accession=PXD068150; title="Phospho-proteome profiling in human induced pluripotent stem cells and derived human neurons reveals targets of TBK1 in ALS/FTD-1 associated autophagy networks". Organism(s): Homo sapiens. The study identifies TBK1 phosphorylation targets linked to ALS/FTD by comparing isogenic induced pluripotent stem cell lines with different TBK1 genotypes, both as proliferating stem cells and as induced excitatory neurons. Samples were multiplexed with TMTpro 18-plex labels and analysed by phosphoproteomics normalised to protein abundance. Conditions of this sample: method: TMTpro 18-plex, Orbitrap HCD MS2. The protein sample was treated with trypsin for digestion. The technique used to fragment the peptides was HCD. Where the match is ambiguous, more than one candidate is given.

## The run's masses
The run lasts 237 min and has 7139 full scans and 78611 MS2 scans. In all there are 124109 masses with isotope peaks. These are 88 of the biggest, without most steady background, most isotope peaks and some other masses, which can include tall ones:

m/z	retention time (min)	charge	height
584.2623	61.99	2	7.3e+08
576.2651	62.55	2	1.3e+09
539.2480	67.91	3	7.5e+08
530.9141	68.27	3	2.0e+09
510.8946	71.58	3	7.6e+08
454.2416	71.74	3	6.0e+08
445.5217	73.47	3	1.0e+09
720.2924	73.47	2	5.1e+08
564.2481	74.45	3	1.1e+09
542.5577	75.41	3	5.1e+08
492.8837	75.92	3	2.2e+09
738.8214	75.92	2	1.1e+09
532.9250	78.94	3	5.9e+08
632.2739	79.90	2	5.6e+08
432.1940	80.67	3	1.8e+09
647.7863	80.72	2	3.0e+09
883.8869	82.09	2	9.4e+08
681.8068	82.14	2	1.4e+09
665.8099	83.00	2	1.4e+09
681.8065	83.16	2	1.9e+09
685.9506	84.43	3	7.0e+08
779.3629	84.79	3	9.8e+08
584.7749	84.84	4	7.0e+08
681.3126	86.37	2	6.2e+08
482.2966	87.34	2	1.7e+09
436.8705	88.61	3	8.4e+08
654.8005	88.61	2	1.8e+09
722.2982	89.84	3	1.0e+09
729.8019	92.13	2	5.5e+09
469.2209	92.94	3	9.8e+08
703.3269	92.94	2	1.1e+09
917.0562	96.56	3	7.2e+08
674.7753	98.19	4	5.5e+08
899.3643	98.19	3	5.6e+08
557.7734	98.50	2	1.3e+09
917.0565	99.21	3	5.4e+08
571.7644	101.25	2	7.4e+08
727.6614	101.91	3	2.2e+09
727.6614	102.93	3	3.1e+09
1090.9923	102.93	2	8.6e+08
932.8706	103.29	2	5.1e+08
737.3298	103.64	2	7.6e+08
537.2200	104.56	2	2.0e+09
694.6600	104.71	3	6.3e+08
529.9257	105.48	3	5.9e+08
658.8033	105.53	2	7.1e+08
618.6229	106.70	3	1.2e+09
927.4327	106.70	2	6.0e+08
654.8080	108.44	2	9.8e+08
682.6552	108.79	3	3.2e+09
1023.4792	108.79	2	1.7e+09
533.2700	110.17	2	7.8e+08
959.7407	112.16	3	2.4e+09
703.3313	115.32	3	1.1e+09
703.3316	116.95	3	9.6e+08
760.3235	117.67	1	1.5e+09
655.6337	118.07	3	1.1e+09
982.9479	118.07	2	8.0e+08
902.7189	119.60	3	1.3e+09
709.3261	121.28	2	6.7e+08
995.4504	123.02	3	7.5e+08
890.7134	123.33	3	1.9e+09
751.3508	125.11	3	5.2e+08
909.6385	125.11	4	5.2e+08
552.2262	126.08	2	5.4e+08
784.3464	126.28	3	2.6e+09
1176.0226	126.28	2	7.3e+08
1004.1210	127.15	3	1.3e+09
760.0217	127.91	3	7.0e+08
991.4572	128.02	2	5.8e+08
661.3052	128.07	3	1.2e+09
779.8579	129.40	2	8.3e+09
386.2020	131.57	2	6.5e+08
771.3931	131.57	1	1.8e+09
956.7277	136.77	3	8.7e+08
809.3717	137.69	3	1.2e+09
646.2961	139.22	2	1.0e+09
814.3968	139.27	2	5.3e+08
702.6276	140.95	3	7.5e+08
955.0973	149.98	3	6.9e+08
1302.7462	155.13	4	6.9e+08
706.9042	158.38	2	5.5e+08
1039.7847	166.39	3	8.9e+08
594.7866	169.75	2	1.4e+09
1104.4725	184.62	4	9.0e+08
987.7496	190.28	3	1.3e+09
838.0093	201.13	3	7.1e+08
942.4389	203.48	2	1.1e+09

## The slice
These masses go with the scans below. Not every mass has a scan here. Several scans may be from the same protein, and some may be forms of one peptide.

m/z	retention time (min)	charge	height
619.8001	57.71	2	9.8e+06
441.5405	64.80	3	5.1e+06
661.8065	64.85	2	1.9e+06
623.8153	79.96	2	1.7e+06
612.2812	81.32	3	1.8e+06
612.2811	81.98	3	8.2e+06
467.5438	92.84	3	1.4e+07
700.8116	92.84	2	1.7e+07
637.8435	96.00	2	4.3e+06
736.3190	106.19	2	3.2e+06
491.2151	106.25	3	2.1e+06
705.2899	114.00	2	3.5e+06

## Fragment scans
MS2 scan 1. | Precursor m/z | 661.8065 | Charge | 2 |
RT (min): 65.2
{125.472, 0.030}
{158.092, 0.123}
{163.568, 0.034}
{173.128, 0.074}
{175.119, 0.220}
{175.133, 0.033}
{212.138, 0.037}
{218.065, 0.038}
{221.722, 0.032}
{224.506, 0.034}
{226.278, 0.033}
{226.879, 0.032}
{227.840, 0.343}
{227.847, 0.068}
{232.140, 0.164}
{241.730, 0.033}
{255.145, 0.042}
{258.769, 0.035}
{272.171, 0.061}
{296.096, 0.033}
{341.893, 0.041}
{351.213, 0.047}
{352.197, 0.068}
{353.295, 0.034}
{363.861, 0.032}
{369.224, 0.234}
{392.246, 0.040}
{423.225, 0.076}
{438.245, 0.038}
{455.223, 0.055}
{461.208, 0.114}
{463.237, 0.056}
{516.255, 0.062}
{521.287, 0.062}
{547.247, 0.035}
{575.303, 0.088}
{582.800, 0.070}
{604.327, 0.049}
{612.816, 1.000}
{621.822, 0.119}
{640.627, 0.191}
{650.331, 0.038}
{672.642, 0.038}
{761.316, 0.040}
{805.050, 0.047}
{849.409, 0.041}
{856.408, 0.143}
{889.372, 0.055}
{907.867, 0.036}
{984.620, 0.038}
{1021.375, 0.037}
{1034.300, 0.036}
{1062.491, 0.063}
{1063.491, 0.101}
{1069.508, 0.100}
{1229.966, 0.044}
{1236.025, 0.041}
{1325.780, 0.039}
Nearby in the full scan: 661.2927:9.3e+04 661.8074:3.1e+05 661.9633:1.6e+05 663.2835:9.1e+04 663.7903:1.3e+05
Best match: [TMTpro]-SEEHS[Phospho]PPR
Match confidence: 99%
Protein: RNA-binding protein 12B (RBM12B, Q8IXT5)
Assigned peaks: 175.119 y1; 272.171 y2; 369.224 y3; 392.246 b1; 521.287 b2; 650.331 b3; 158.092 y1-NH3; 255.145 y2-NH3; 351.213 y3-H2O; 352.197 y3-NH3; 438.245 y4-H3PO4; 575.303 y5-H3PO4; 856.408 b5-H3PO4; 612.816 precursor-H3PO4^2+

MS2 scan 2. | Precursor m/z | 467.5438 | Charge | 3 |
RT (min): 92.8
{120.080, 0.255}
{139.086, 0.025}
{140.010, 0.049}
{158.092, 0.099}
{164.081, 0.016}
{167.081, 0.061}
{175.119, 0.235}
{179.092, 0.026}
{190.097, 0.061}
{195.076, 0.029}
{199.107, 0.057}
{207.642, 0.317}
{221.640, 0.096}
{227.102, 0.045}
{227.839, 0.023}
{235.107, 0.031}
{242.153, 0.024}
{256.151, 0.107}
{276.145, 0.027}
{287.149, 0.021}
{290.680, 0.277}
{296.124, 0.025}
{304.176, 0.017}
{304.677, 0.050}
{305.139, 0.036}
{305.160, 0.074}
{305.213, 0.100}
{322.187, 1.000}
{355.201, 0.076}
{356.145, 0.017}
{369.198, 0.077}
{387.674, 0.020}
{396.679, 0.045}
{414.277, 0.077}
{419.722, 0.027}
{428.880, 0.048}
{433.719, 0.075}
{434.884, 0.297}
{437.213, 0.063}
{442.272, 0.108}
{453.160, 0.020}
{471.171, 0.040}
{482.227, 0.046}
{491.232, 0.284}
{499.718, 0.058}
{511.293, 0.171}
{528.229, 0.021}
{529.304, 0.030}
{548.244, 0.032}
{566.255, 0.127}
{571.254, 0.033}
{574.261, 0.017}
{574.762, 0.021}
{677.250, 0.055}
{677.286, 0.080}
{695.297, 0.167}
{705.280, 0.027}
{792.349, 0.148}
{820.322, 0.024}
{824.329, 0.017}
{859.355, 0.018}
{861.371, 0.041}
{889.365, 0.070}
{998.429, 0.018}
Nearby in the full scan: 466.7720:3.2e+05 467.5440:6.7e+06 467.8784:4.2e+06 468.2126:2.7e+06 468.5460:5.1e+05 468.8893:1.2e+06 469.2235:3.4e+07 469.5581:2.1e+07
Best match: [TMTpro]-HS[Phospho]PEEDFR
Match confidence: 99%
Protein: RNA-binding protein 12B (RBM12B, Q8IXT5)
Assigned peaks: 175.119 y1; 322.187 y2; 437.213 y3; 566.255 y4; 695.297 y5; 792.349 y6; 396.679 y6^2+; 442.272 b1; 221.640 b1^2+; 305.139 b2^2+; 158.092 y1-NH3; 304.176 y2-H2O; 305.160 y2-NH3; 548.244 y4-H2O; 677.286 y5-H2O; 387.674 y6-H2O^2+; 861.371 y7-H3PO4; 471.171 y7-H2O^2+; 511.293 b2-H3PO4; 256.151 b2-H3PO4^2+; 304.677 b3-H3PO4^2+; 369.198 b4-H3PO4^2+; 433.719 b5-H3PO4^2+; 491.232 b6-H3PO4^2+; 414.277 a1; 434.884 precursor-H3PO4^3+; 199.107 int. PE-CO; 227.102 int. PE; 356.145 int. PEE; 120.080 imm F; 305.213 intact tag

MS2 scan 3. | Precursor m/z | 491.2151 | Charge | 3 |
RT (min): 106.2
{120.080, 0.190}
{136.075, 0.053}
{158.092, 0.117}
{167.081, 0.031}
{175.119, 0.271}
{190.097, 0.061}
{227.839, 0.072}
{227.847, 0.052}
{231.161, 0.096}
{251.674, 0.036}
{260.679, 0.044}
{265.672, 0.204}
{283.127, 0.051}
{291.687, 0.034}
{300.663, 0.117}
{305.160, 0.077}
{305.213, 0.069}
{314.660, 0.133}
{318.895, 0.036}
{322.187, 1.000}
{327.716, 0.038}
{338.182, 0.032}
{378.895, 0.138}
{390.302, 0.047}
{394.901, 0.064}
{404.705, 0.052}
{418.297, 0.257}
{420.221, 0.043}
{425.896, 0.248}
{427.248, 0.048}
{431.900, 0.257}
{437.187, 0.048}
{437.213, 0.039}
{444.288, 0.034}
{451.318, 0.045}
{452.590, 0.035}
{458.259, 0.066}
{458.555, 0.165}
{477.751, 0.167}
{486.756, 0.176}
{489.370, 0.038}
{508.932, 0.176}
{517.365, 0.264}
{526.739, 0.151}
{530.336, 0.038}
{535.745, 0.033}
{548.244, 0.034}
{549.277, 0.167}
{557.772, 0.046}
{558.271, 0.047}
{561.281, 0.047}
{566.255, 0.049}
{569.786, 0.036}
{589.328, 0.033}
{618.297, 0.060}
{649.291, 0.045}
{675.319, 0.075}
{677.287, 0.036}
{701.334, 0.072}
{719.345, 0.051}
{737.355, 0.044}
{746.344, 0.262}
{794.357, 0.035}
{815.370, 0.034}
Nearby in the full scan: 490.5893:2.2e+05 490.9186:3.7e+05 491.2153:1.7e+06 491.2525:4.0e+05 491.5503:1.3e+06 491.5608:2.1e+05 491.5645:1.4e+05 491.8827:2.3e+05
Best match: [TMTpro]-RS[Phospho]PT[Phospho]EDFR
Match confidence: 99%
Protein: RNA-binding protein 12B (RBM12B, Q8IXT5)
Assigned peaks: 175.119 y1; 322.187 y2; 437.213 y3; 566.255 y4; 231.161 b1^2+; 314.660 b2^2+; 158.092 y1-NH3; 305.160 y2-NH3; 548.244 y4-H2O; 649.291 y5-H3PO4; 746.344 y6-H3PO4; 530.336 b2-H3PO4; 265.672 b2-H3PO4^2+; 404.705 b4-H3PO4^2+; 526.739 b6-H3PO4^2+; 458.555 precursor-H3PO4^3+; 120.080 imm F; 305.213 intact tag

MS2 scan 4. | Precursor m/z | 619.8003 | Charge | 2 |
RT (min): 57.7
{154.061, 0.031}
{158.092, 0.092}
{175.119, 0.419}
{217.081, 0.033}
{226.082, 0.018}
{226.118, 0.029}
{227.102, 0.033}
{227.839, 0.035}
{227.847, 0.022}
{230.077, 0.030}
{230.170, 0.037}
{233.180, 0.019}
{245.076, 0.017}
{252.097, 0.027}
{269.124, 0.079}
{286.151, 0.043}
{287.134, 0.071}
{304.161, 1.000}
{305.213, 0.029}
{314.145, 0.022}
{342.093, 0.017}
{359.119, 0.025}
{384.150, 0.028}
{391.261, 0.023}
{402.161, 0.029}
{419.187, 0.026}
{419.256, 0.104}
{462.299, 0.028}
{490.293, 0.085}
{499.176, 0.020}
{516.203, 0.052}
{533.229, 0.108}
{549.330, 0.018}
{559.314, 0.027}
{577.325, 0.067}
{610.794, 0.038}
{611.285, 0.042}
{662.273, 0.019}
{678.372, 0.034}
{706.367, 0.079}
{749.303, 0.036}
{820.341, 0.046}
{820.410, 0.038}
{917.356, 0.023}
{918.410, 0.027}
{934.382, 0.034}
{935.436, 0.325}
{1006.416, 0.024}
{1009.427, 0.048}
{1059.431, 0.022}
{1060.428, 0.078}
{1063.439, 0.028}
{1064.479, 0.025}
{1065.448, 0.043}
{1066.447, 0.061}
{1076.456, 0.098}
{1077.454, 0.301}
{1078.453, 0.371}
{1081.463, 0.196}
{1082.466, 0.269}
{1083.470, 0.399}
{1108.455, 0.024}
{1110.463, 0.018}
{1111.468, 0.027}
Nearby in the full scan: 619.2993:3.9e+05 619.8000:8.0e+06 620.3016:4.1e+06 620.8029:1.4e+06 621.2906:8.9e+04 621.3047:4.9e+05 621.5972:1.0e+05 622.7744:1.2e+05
Best match: [TMTpro]-NASENDER
Match confidence: 99%
Protein: Activity-dependent neuroprotector homeobox protein (ADNP, Q9H2P0)
Assigned peaks: 175.119 y1; 304.161 y2; 419.187 y3; 533.229 y4; 662.273 y5; 749.303 y6; 820.341 y7; 419.256 b1; 490.293 b2; 577.325 b3; 706.367 b4; 820.410 b5; 935.436 b6; 1064.479 b7; 158.092 y1-NH3; 286.151 y2-H2O; 287.134 y2-NH3; 402.161 y3-NH3; 516.203 y4-NH3; 559.314 b3-H2O; 918.410 b6-NH3; 391.261 a1; 462.299 a2; 549.330 a3; 678.372 a4; 610.794 precursor-H2O^2+; 611.285 precursor-NH3^2+; 217.081 int. SE; 230.077 int. ND; 245.076 int. DE; 359.119 int. END; 305.213 intact tag

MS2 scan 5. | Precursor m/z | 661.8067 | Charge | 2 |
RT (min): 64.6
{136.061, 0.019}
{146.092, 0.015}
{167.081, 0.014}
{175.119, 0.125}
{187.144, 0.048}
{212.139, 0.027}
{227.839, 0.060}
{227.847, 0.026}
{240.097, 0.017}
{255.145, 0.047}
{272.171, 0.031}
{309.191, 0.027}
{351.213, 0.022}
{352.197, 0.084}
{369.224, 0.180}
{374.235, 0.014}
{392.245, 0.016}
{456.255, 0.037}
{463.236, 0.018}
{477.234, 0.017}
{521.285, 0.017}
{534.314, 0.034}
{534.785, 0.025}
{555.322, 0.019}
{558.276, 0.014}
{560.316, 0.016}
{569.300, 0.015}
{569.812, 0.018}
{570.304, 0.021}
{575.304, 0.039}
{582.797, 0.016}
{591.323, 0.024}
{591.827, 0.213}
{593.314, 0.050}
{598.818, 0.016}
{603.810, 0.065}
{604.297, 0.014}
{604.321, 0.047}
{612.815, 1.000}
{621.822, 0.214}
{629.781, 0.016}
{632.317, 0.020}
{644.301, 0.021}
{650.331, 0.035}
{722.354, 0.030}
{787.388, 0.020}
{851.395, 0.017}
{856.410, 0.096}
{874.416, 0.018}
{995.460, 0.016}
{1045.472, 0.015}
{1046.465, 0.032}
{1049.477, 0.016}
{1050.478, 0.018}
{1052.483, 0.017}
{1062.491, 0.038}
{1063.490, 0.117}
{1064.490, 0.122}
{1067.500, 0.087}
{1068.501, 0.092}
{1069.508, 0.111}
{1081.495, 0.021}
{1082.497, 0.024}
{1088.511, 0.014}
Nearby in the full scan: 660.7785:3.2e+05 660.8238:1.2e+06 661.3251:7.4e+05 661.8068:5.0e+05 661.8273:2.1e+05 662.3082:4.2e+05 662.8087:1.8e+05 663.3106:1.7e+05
The same precursor as scan 1. Recurring here: scan 1's b1, b2, b3, y1, y2 and y3.
Best match: [TMTpro]-SEEHS[Phospho]PPR
Match confidence: 70%
Not ruled out: [TMTpro]-S[Phospho]EEHSPPR - 25%
Same sequence; the site is what is uncertain.
Protein: RNA-binding protein 12B (RBM12B, Q8IXT5)
Assigned peaks under the best match: 175.119 y1; 272.171 y2; 369.224 y3; 392.245 b1; 521.285 b2; 650.331 b3; 787.388 b4; 255.145 y2-NH3; 351.213 y3-H2O; 352.197 y3-NH3; 575.304 y5-H3PO4; 632.317 b3-H2O; 856.410 b5-H3PO4; 477.234 b6-H3PO4^2+; 612.815 precursor-H3PO4^2+

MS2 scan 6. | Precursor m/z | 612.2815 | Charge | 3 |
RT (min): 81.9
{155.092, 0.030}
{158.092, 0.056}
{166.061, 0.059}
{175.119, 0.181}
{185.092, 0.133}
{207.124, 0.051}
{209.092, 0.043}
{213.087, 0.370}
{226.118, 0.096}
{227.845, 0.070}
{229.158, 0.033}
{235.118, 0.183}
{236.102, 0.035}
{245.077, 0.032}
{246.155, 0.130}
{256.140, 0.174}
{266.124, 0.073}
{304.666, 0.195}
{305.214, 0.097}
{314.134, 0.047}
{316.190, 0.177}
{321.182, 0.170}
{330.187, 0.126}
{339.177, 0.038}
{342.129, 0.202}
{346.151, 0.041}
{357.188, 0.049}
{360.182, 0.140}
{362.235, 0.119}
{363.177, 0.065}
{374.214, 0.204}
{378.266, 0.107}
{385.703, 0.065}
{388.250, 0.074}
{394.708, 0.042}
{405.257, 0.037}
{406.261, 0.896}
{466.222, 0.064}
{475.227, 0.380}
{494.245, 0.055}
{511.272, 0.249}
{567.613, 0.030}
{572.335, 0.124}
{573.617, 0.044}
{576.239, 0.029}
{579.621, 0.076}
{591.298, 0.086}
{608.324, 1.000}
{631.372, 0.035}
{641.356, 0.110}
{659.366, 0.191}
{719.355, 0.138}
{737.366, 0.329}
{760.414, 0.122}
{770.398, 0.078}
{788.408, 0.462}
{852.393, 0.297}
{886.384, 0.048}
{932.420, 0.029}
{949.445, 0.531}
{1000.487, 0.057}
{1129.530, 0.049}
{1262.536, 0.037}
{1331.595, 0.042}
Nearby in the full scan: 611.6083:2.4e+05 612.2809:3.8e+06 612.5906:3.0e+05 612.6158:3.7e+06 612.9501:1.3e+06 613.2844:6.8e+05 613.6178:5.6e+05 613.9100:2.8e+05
Best match: [TMTpro]-TPS[Phospho]SEPDEPHQAR
Match confidence: 70%
Not ruled out: [TMTpro]-TPSS[Phospho]EPDEPHQAR - 25%
Same sequence; the site is what is uncertain.
Protein: NHS-like protein 2 (NHSL2, Q5HYW2)
Assigned peaks under the best match: 175.119 y1; 246.155 y2; 374.214 y3; 511.272 y4; 256.140 y4^2+; 608.324 y5; 304.666 y5^2+; 737.366 y6; 852.393 y7; 949.445 y8; 475.227 y8^2+; 406.261 b1; 886.384 b5; 158.092 y1-NH3; 357.188 y3-NH3; 494.245 y4-NH3; 591.298 y5-NH3; 719.355 y6-H2O; 360.182 y6-H2O^2+; 932.420 y8-NH3; 466.222 y8-H2O^2+; 1331.595 y12-H3PO4; 572.335 b3-H3PO4; 659.366 b4-H3PO4; 788.408 b5-H3PO4; 1000.487 b7-H3PO4; 1129.530 b8-H3PO4; 378.266 a1; 579.621 precursor-H3PO4^3+; 185.092 int. PD-CO; 207.124 int. PH-CO; 213.087 int. PD; 235.118 int. PH; 245.077 int. DE; 266.124 int. HQ; 314.134 int. SEP; 342.129 int. EPD; 363.177 int. PHQ; 576.239 int. PDEPH; 305.214 intact tag

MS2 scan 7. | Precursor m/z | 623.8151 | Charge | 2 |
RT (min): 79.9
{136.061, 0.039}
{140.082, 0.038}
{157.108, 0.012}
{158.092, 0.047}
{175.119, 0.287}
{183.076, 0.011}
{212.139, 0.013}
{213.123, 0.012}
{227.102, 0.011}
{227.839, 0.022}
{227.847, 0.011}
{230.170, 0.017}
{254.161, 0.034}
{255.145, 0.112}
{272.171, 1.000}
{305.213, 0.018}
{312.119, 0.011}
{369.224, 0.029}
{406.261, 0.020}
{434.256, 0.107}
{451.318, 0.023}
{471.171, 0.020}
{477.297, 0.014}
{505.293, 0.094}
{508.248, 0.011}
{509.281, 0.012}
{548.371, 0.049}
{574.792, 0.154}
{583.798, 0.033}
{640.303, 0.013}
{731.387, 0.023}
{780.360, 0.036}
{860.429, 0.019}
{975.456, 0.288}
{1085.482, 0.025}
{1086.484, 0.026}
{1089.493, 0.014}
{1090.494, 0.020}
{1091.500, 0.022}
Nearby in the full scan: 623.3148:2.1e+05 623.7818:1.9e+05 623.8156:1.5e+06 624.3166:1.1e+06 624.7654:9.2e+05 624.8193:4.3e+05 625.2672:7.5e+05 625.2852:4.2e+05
Best match: [TMTpro]-EAPEEDPR
Match confidence: 99%
Protein: RNA-binding protein 12B (RBM12B, Q8IXT5)
Assigned peaks: 175.119 y1; 272.171 y2; 434.256 b1; 505.293 b2; 731.387 b4; 860.429 b5; 975.456 b6; 157.108 y1-H2O; 158.092 y1-NH3; 254.161 y2-H2O; 255.145 y2-NH3; 406.261 a1; 477.297 a2; 227.102 int. PE; 471.171 int. PEED; 305.213 intact tag

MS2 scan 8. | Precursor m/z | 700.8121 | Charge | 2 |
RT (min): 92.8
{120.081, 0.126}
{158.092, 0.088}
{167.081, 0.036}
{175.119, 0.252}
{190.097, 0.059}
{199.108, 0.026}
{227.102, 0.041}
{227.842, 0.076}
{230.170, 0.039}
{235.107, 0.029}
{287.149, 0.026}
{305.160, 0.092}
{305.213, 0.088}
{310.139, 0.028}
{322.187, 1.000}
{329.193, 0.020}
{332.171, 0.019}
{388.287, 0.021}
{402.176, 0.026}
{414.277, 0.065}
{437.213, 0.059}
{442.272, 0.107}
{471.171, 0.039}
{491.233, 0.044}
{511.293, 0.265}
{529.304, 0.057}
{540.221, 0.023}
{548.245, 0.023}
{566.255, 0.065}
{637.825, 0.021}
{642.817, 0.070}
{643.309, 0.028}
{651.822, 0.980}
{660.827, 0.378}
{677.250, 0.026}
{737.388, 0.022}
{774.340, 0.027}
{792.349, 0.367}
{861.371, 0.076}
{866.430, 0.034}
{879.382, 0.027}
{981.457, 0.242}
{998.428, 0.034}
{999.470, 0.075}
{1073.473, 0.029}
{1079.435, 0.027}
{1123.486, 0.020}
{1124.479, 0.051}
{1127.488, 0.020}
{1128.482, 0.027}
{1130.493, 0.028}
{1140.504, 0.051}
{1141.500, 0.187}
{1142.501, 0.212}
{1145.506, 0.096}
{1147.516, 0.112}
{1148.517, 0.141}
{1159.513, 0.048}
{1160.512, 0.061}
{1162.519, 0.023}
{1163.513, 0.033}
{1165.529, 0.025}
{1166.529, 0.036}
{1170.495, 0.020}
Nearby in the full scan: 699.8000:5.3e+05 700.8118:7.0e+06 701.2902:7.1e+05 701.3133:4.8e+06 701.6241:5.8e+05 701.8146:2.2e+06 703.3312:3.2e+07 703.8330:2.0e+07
The same neutral mass as scan 2, in a different charge state and at about the same time. Recurring here: that scan's b1, y1, y2, y3, y4 and y6.
Best match: [TMTpro]-HS[Phospho]PEEDFR
Match confidence: 99%
Protein: RNA-binding protein 12B (RBM12B, Q8IXT5)
Assigned peaks: 175.119 y1; 322.187 y2; 437.213 y3; 566.255 y4; 792.349 y6; 442.272 b1; 1079.435 b6; 540.221 b6^2+; 158.092 y1-NH3; 305.160 y2-NH3; 548.245 y4-H2O; 774.340 y6-H2O; 861.371 y7-H3PO4; 471.171 y7-H2O^2+; 511.293 b2-H3PO4; 737.388 b4-H3PO4; 866.430 b5-H3PO4; 981.457 b6-H3PO4; 491.233 b6-H3PO4^2+; 414.277 a1; 651.822 precursor-H3PO4^2+; 199.108 int. PE-CO; 227.102 int. PE; 120.081 imm F; 305.213 intact tag

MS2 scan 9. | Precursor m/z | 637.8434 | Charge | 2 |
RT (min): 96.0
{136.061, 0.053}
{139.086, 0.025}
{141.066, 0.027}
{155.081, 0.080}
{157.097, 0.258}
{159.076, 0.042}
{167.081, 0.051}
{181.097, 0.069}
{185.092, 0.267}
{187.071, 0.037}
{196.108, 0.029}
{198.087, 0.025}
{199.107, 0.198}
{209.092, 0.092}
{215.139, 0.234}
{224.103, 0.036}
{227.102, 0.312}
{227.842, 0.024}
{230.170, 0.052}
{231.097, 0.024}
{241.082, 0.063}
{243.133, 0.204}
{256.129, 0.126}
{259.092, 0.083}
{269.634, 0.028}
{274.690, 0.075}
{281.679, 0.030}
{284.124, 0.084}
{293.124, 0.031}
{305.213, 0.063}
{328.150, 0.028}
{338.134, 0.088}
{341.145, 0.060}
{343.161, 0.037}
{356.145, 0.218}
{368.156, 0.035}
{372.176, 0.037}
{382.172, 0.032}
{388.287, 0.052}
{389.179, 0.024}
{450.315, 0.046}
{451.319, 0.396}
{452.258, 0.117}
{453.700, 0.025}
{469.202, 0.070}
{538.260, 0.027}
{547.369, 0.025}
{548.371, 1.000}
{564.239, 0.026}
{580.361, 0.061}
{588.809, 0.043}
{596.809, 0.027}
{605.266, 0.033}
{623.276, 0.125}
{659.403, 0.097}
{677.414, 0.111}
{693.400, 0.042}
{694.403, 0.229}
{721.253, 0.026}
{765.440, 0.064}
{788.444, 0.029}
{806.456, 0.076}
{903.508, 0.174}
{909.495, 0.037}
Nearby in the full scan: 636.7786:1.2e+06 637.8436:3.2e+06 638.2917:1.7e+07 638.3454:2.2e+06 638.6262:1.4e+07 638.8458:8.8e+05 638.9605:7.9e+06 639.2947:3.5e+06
Best match: LEEPEEPK[TMTpro]
Match confidence: 99%
Protein: Eukaryotic translation initiation factor 3 subunit J (EIF3J, O75822)
Assigned peaks: 451.319 y1; 548.371 y2; 677.414 y3; 806.456 y4; 903.508 y5; 452.258 y5^2+; 243.133 b2; 372.176 b3; 659.403 y3-H2O; 788.444 y4-H2O; 215.139 a2; 338.134 int. EEP-H2O; 356.145 int. EEP; 305.213 intact tag

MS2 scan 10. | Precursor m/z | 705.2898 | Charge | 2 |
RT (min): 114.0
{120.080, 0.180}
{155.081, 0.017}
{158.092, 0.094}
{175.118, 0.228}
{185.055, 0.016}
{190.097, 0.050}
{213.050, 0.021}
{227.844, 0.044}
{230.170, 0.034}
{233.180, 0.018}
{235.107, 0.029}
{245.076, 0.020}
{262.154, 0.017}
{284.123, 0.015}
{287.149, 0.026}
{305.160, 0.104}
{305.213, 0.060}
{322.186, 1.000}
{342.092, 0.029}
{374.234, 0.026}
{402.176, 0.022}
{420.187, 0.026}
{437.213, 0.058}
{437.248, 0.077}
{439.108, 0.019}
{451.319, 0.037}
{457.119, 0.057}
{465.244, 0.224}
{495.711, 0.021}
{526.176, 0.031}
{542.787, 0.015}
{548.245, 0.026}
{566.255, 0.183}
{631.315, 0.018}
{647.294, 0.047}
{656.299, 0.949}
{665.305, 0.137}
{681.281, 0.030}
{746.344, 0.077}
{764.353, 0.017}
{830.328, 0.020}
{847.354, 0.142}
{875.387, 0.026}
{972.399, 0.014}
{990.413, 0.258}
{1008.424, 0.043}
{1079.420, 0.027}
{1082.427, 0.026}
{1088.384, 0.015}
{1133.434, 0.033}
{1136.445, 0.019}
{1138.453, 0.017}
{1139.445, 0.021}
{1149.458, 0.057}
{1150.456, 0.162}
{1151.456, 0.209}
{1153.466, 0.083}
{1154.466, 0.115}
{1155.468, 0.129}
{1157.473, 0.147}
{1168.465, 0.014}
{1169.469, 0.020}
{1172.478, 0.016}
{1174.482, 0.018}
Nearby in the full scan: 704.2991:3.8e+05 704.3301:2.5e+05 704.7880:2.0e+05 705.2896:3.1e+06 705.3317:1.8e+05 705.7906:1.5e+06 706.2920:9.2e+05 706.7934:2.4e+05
Best match: [TMTpro]-C[Carbamidomethyl]PS[Phospho]DEDFR
Match confidence: 99%
Protein: RNA-binding protein 12B (RBM12B, Q8IXT5)
Assigned peaks: 175.118 y1; 322.186 y2; 437.213 y3; 566.255 y4; 681.281 y5; 465.244 b1; 1088.384 b6; 158.092 y1-NH3; 305.160 y2-NH3; 420.187 y3-NH3; 548.245 y4-H2O; 847.354 y7-H3PO4; 631.315 b3-H3PO4; 746.344 b4-H3PO4; 875.387 b5-H3PO4; 990.413 b6-H3PO4; 437.248 a1; 656.299 precursor-H3PO4^2+; 245.076 int. DE; 120.080 imm F; 305.213 intact tag

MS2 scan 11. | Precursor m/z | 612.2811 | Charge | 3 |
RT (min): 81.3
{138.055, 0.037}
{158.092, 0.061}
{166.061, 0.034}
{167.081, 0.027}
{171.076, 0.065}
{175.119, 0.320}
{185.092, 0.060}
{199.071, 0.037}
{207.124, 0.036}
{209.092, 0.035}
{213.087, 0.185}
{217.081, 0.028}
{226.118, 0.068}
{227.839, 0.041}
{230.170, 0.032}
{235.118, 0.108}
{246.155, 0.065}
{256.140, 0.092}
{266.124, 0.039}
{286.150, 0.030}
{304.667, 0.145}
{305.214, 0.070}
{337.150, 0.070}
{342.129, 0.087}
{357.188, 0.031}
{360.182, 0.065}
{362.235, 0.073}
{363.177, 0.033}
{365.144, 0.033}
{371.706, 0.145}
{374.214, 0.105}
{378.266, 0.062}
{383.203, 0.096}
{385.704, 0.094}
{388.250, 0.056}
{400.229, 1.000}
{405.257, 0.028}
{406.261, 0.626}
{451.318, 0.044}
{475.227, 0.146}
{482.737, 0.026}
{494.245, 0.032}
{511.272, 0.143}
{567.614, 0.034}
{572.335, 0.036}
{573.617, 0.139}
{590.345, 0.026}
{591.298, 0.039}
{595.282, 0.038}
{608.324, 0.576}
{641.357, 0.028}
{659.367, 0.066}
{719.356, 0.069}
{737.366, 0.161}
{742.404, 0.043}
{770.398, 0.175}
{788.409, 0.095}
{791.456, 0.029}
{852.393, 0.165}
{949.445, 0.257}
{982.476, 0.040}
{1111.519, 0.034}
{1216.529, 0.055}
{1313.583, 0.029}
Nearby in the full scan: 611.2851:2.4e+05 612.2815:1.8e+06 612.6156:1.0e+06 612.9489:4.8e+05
Best match: [TMTpro]-TPSS[Phospho]EPDEPHQAR
Match confidence: 90%
Not ruled out: [TMTpro]-TPS[Phospho]SEPDEPHQAR - 5%
Same sequence; the site is what is uncertain.
Protein: NHS-like protein 2 (NHSL2, Q5HYW2)
Assigned peaks under the best match: 175.119 y1; 246.155 y2; 374.214 y3; 511.272 y4; 256.140 y4^2+; 608.324 y5; 304.667 y5^2+; 737.366 y6; 852.393 y7; 949.445 y8; 475.227 y8^2+; 406.261 b1; 590.345 b3; 158.092 y1-NH3; 357.188 y3-NH3; 494.245 y4-NH3; 591.298 y5-NH3; 719.356 y6-H2O; 360.182 y6-H2O^2+; 572.335 b3-H2O; 659.367 b4-H3PO4; 788.409 b5-H3PO4; 378.266 a1; 167.081 int. PS-H2O; 185.092 int. PS; 207.124 int. PH-CO; 213.087 int. PD; 235.118 int. PH; 266.124 int. HQ; 342.129 int. EPD; 363.177 int. PHQ; 305.214 intact tag

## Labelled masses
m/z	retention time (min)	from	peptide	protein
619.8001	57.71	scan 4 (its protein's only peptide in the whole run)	[TMTpro]-NASENDER	ADNP (rests on one peptide)
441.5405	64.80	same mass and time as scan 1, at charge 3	[TMTpro]-SEEHS[Phospho]PPR	RBM12B
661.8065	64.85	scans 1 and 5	[TMTpro]-SEEHS[Phospho]PPR	RBM12B
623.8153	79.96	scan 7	[TMTpro]-EAPEEDPR	RBM12B
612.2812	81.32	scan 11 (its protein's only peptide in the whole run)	[TMTpro]-TPSS[Phospho]EPDEPHQAR (site uncertain)	NHSL2 (rests on one peptide)
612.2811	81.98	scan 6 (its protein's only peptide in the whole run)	[TMTpro]-TPS[Phospho]SEPDEPHQAR (site uncertain)	NHSL2 (rests on one peptide)
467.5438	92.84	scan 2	[TMTpro]-HS[Phospho]PEEDFR	RBM12B
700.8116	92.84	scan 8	[TMTpro]-HS[Phospho]PEEDFR	RBM12B
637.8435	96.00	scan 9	LEEPEEPK[TMTpro]	EIF3J
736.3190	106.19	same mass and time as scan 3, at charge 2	[TMTpro]-RS[Phospho]PT[Phospho]EDFR	RBM12B
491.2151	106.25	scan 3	[TMTpro]-RS[Phospho]PT[Phospho]EDFR	RBM12B
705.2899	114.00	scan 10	[TMTpro]-C[Carbamidomethyl]PS[Phospho]DEDFR	RBM12B

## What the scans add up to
- Scans 1, 2, 3, 5, 7, 8 and 10: 5 peptides of RNA-binding protein 12B (RBM12B, Q8IXT5). These scans cover residues 250-257, 637-644, 709-716, 837-844 and 853-860 of its 1001 residues.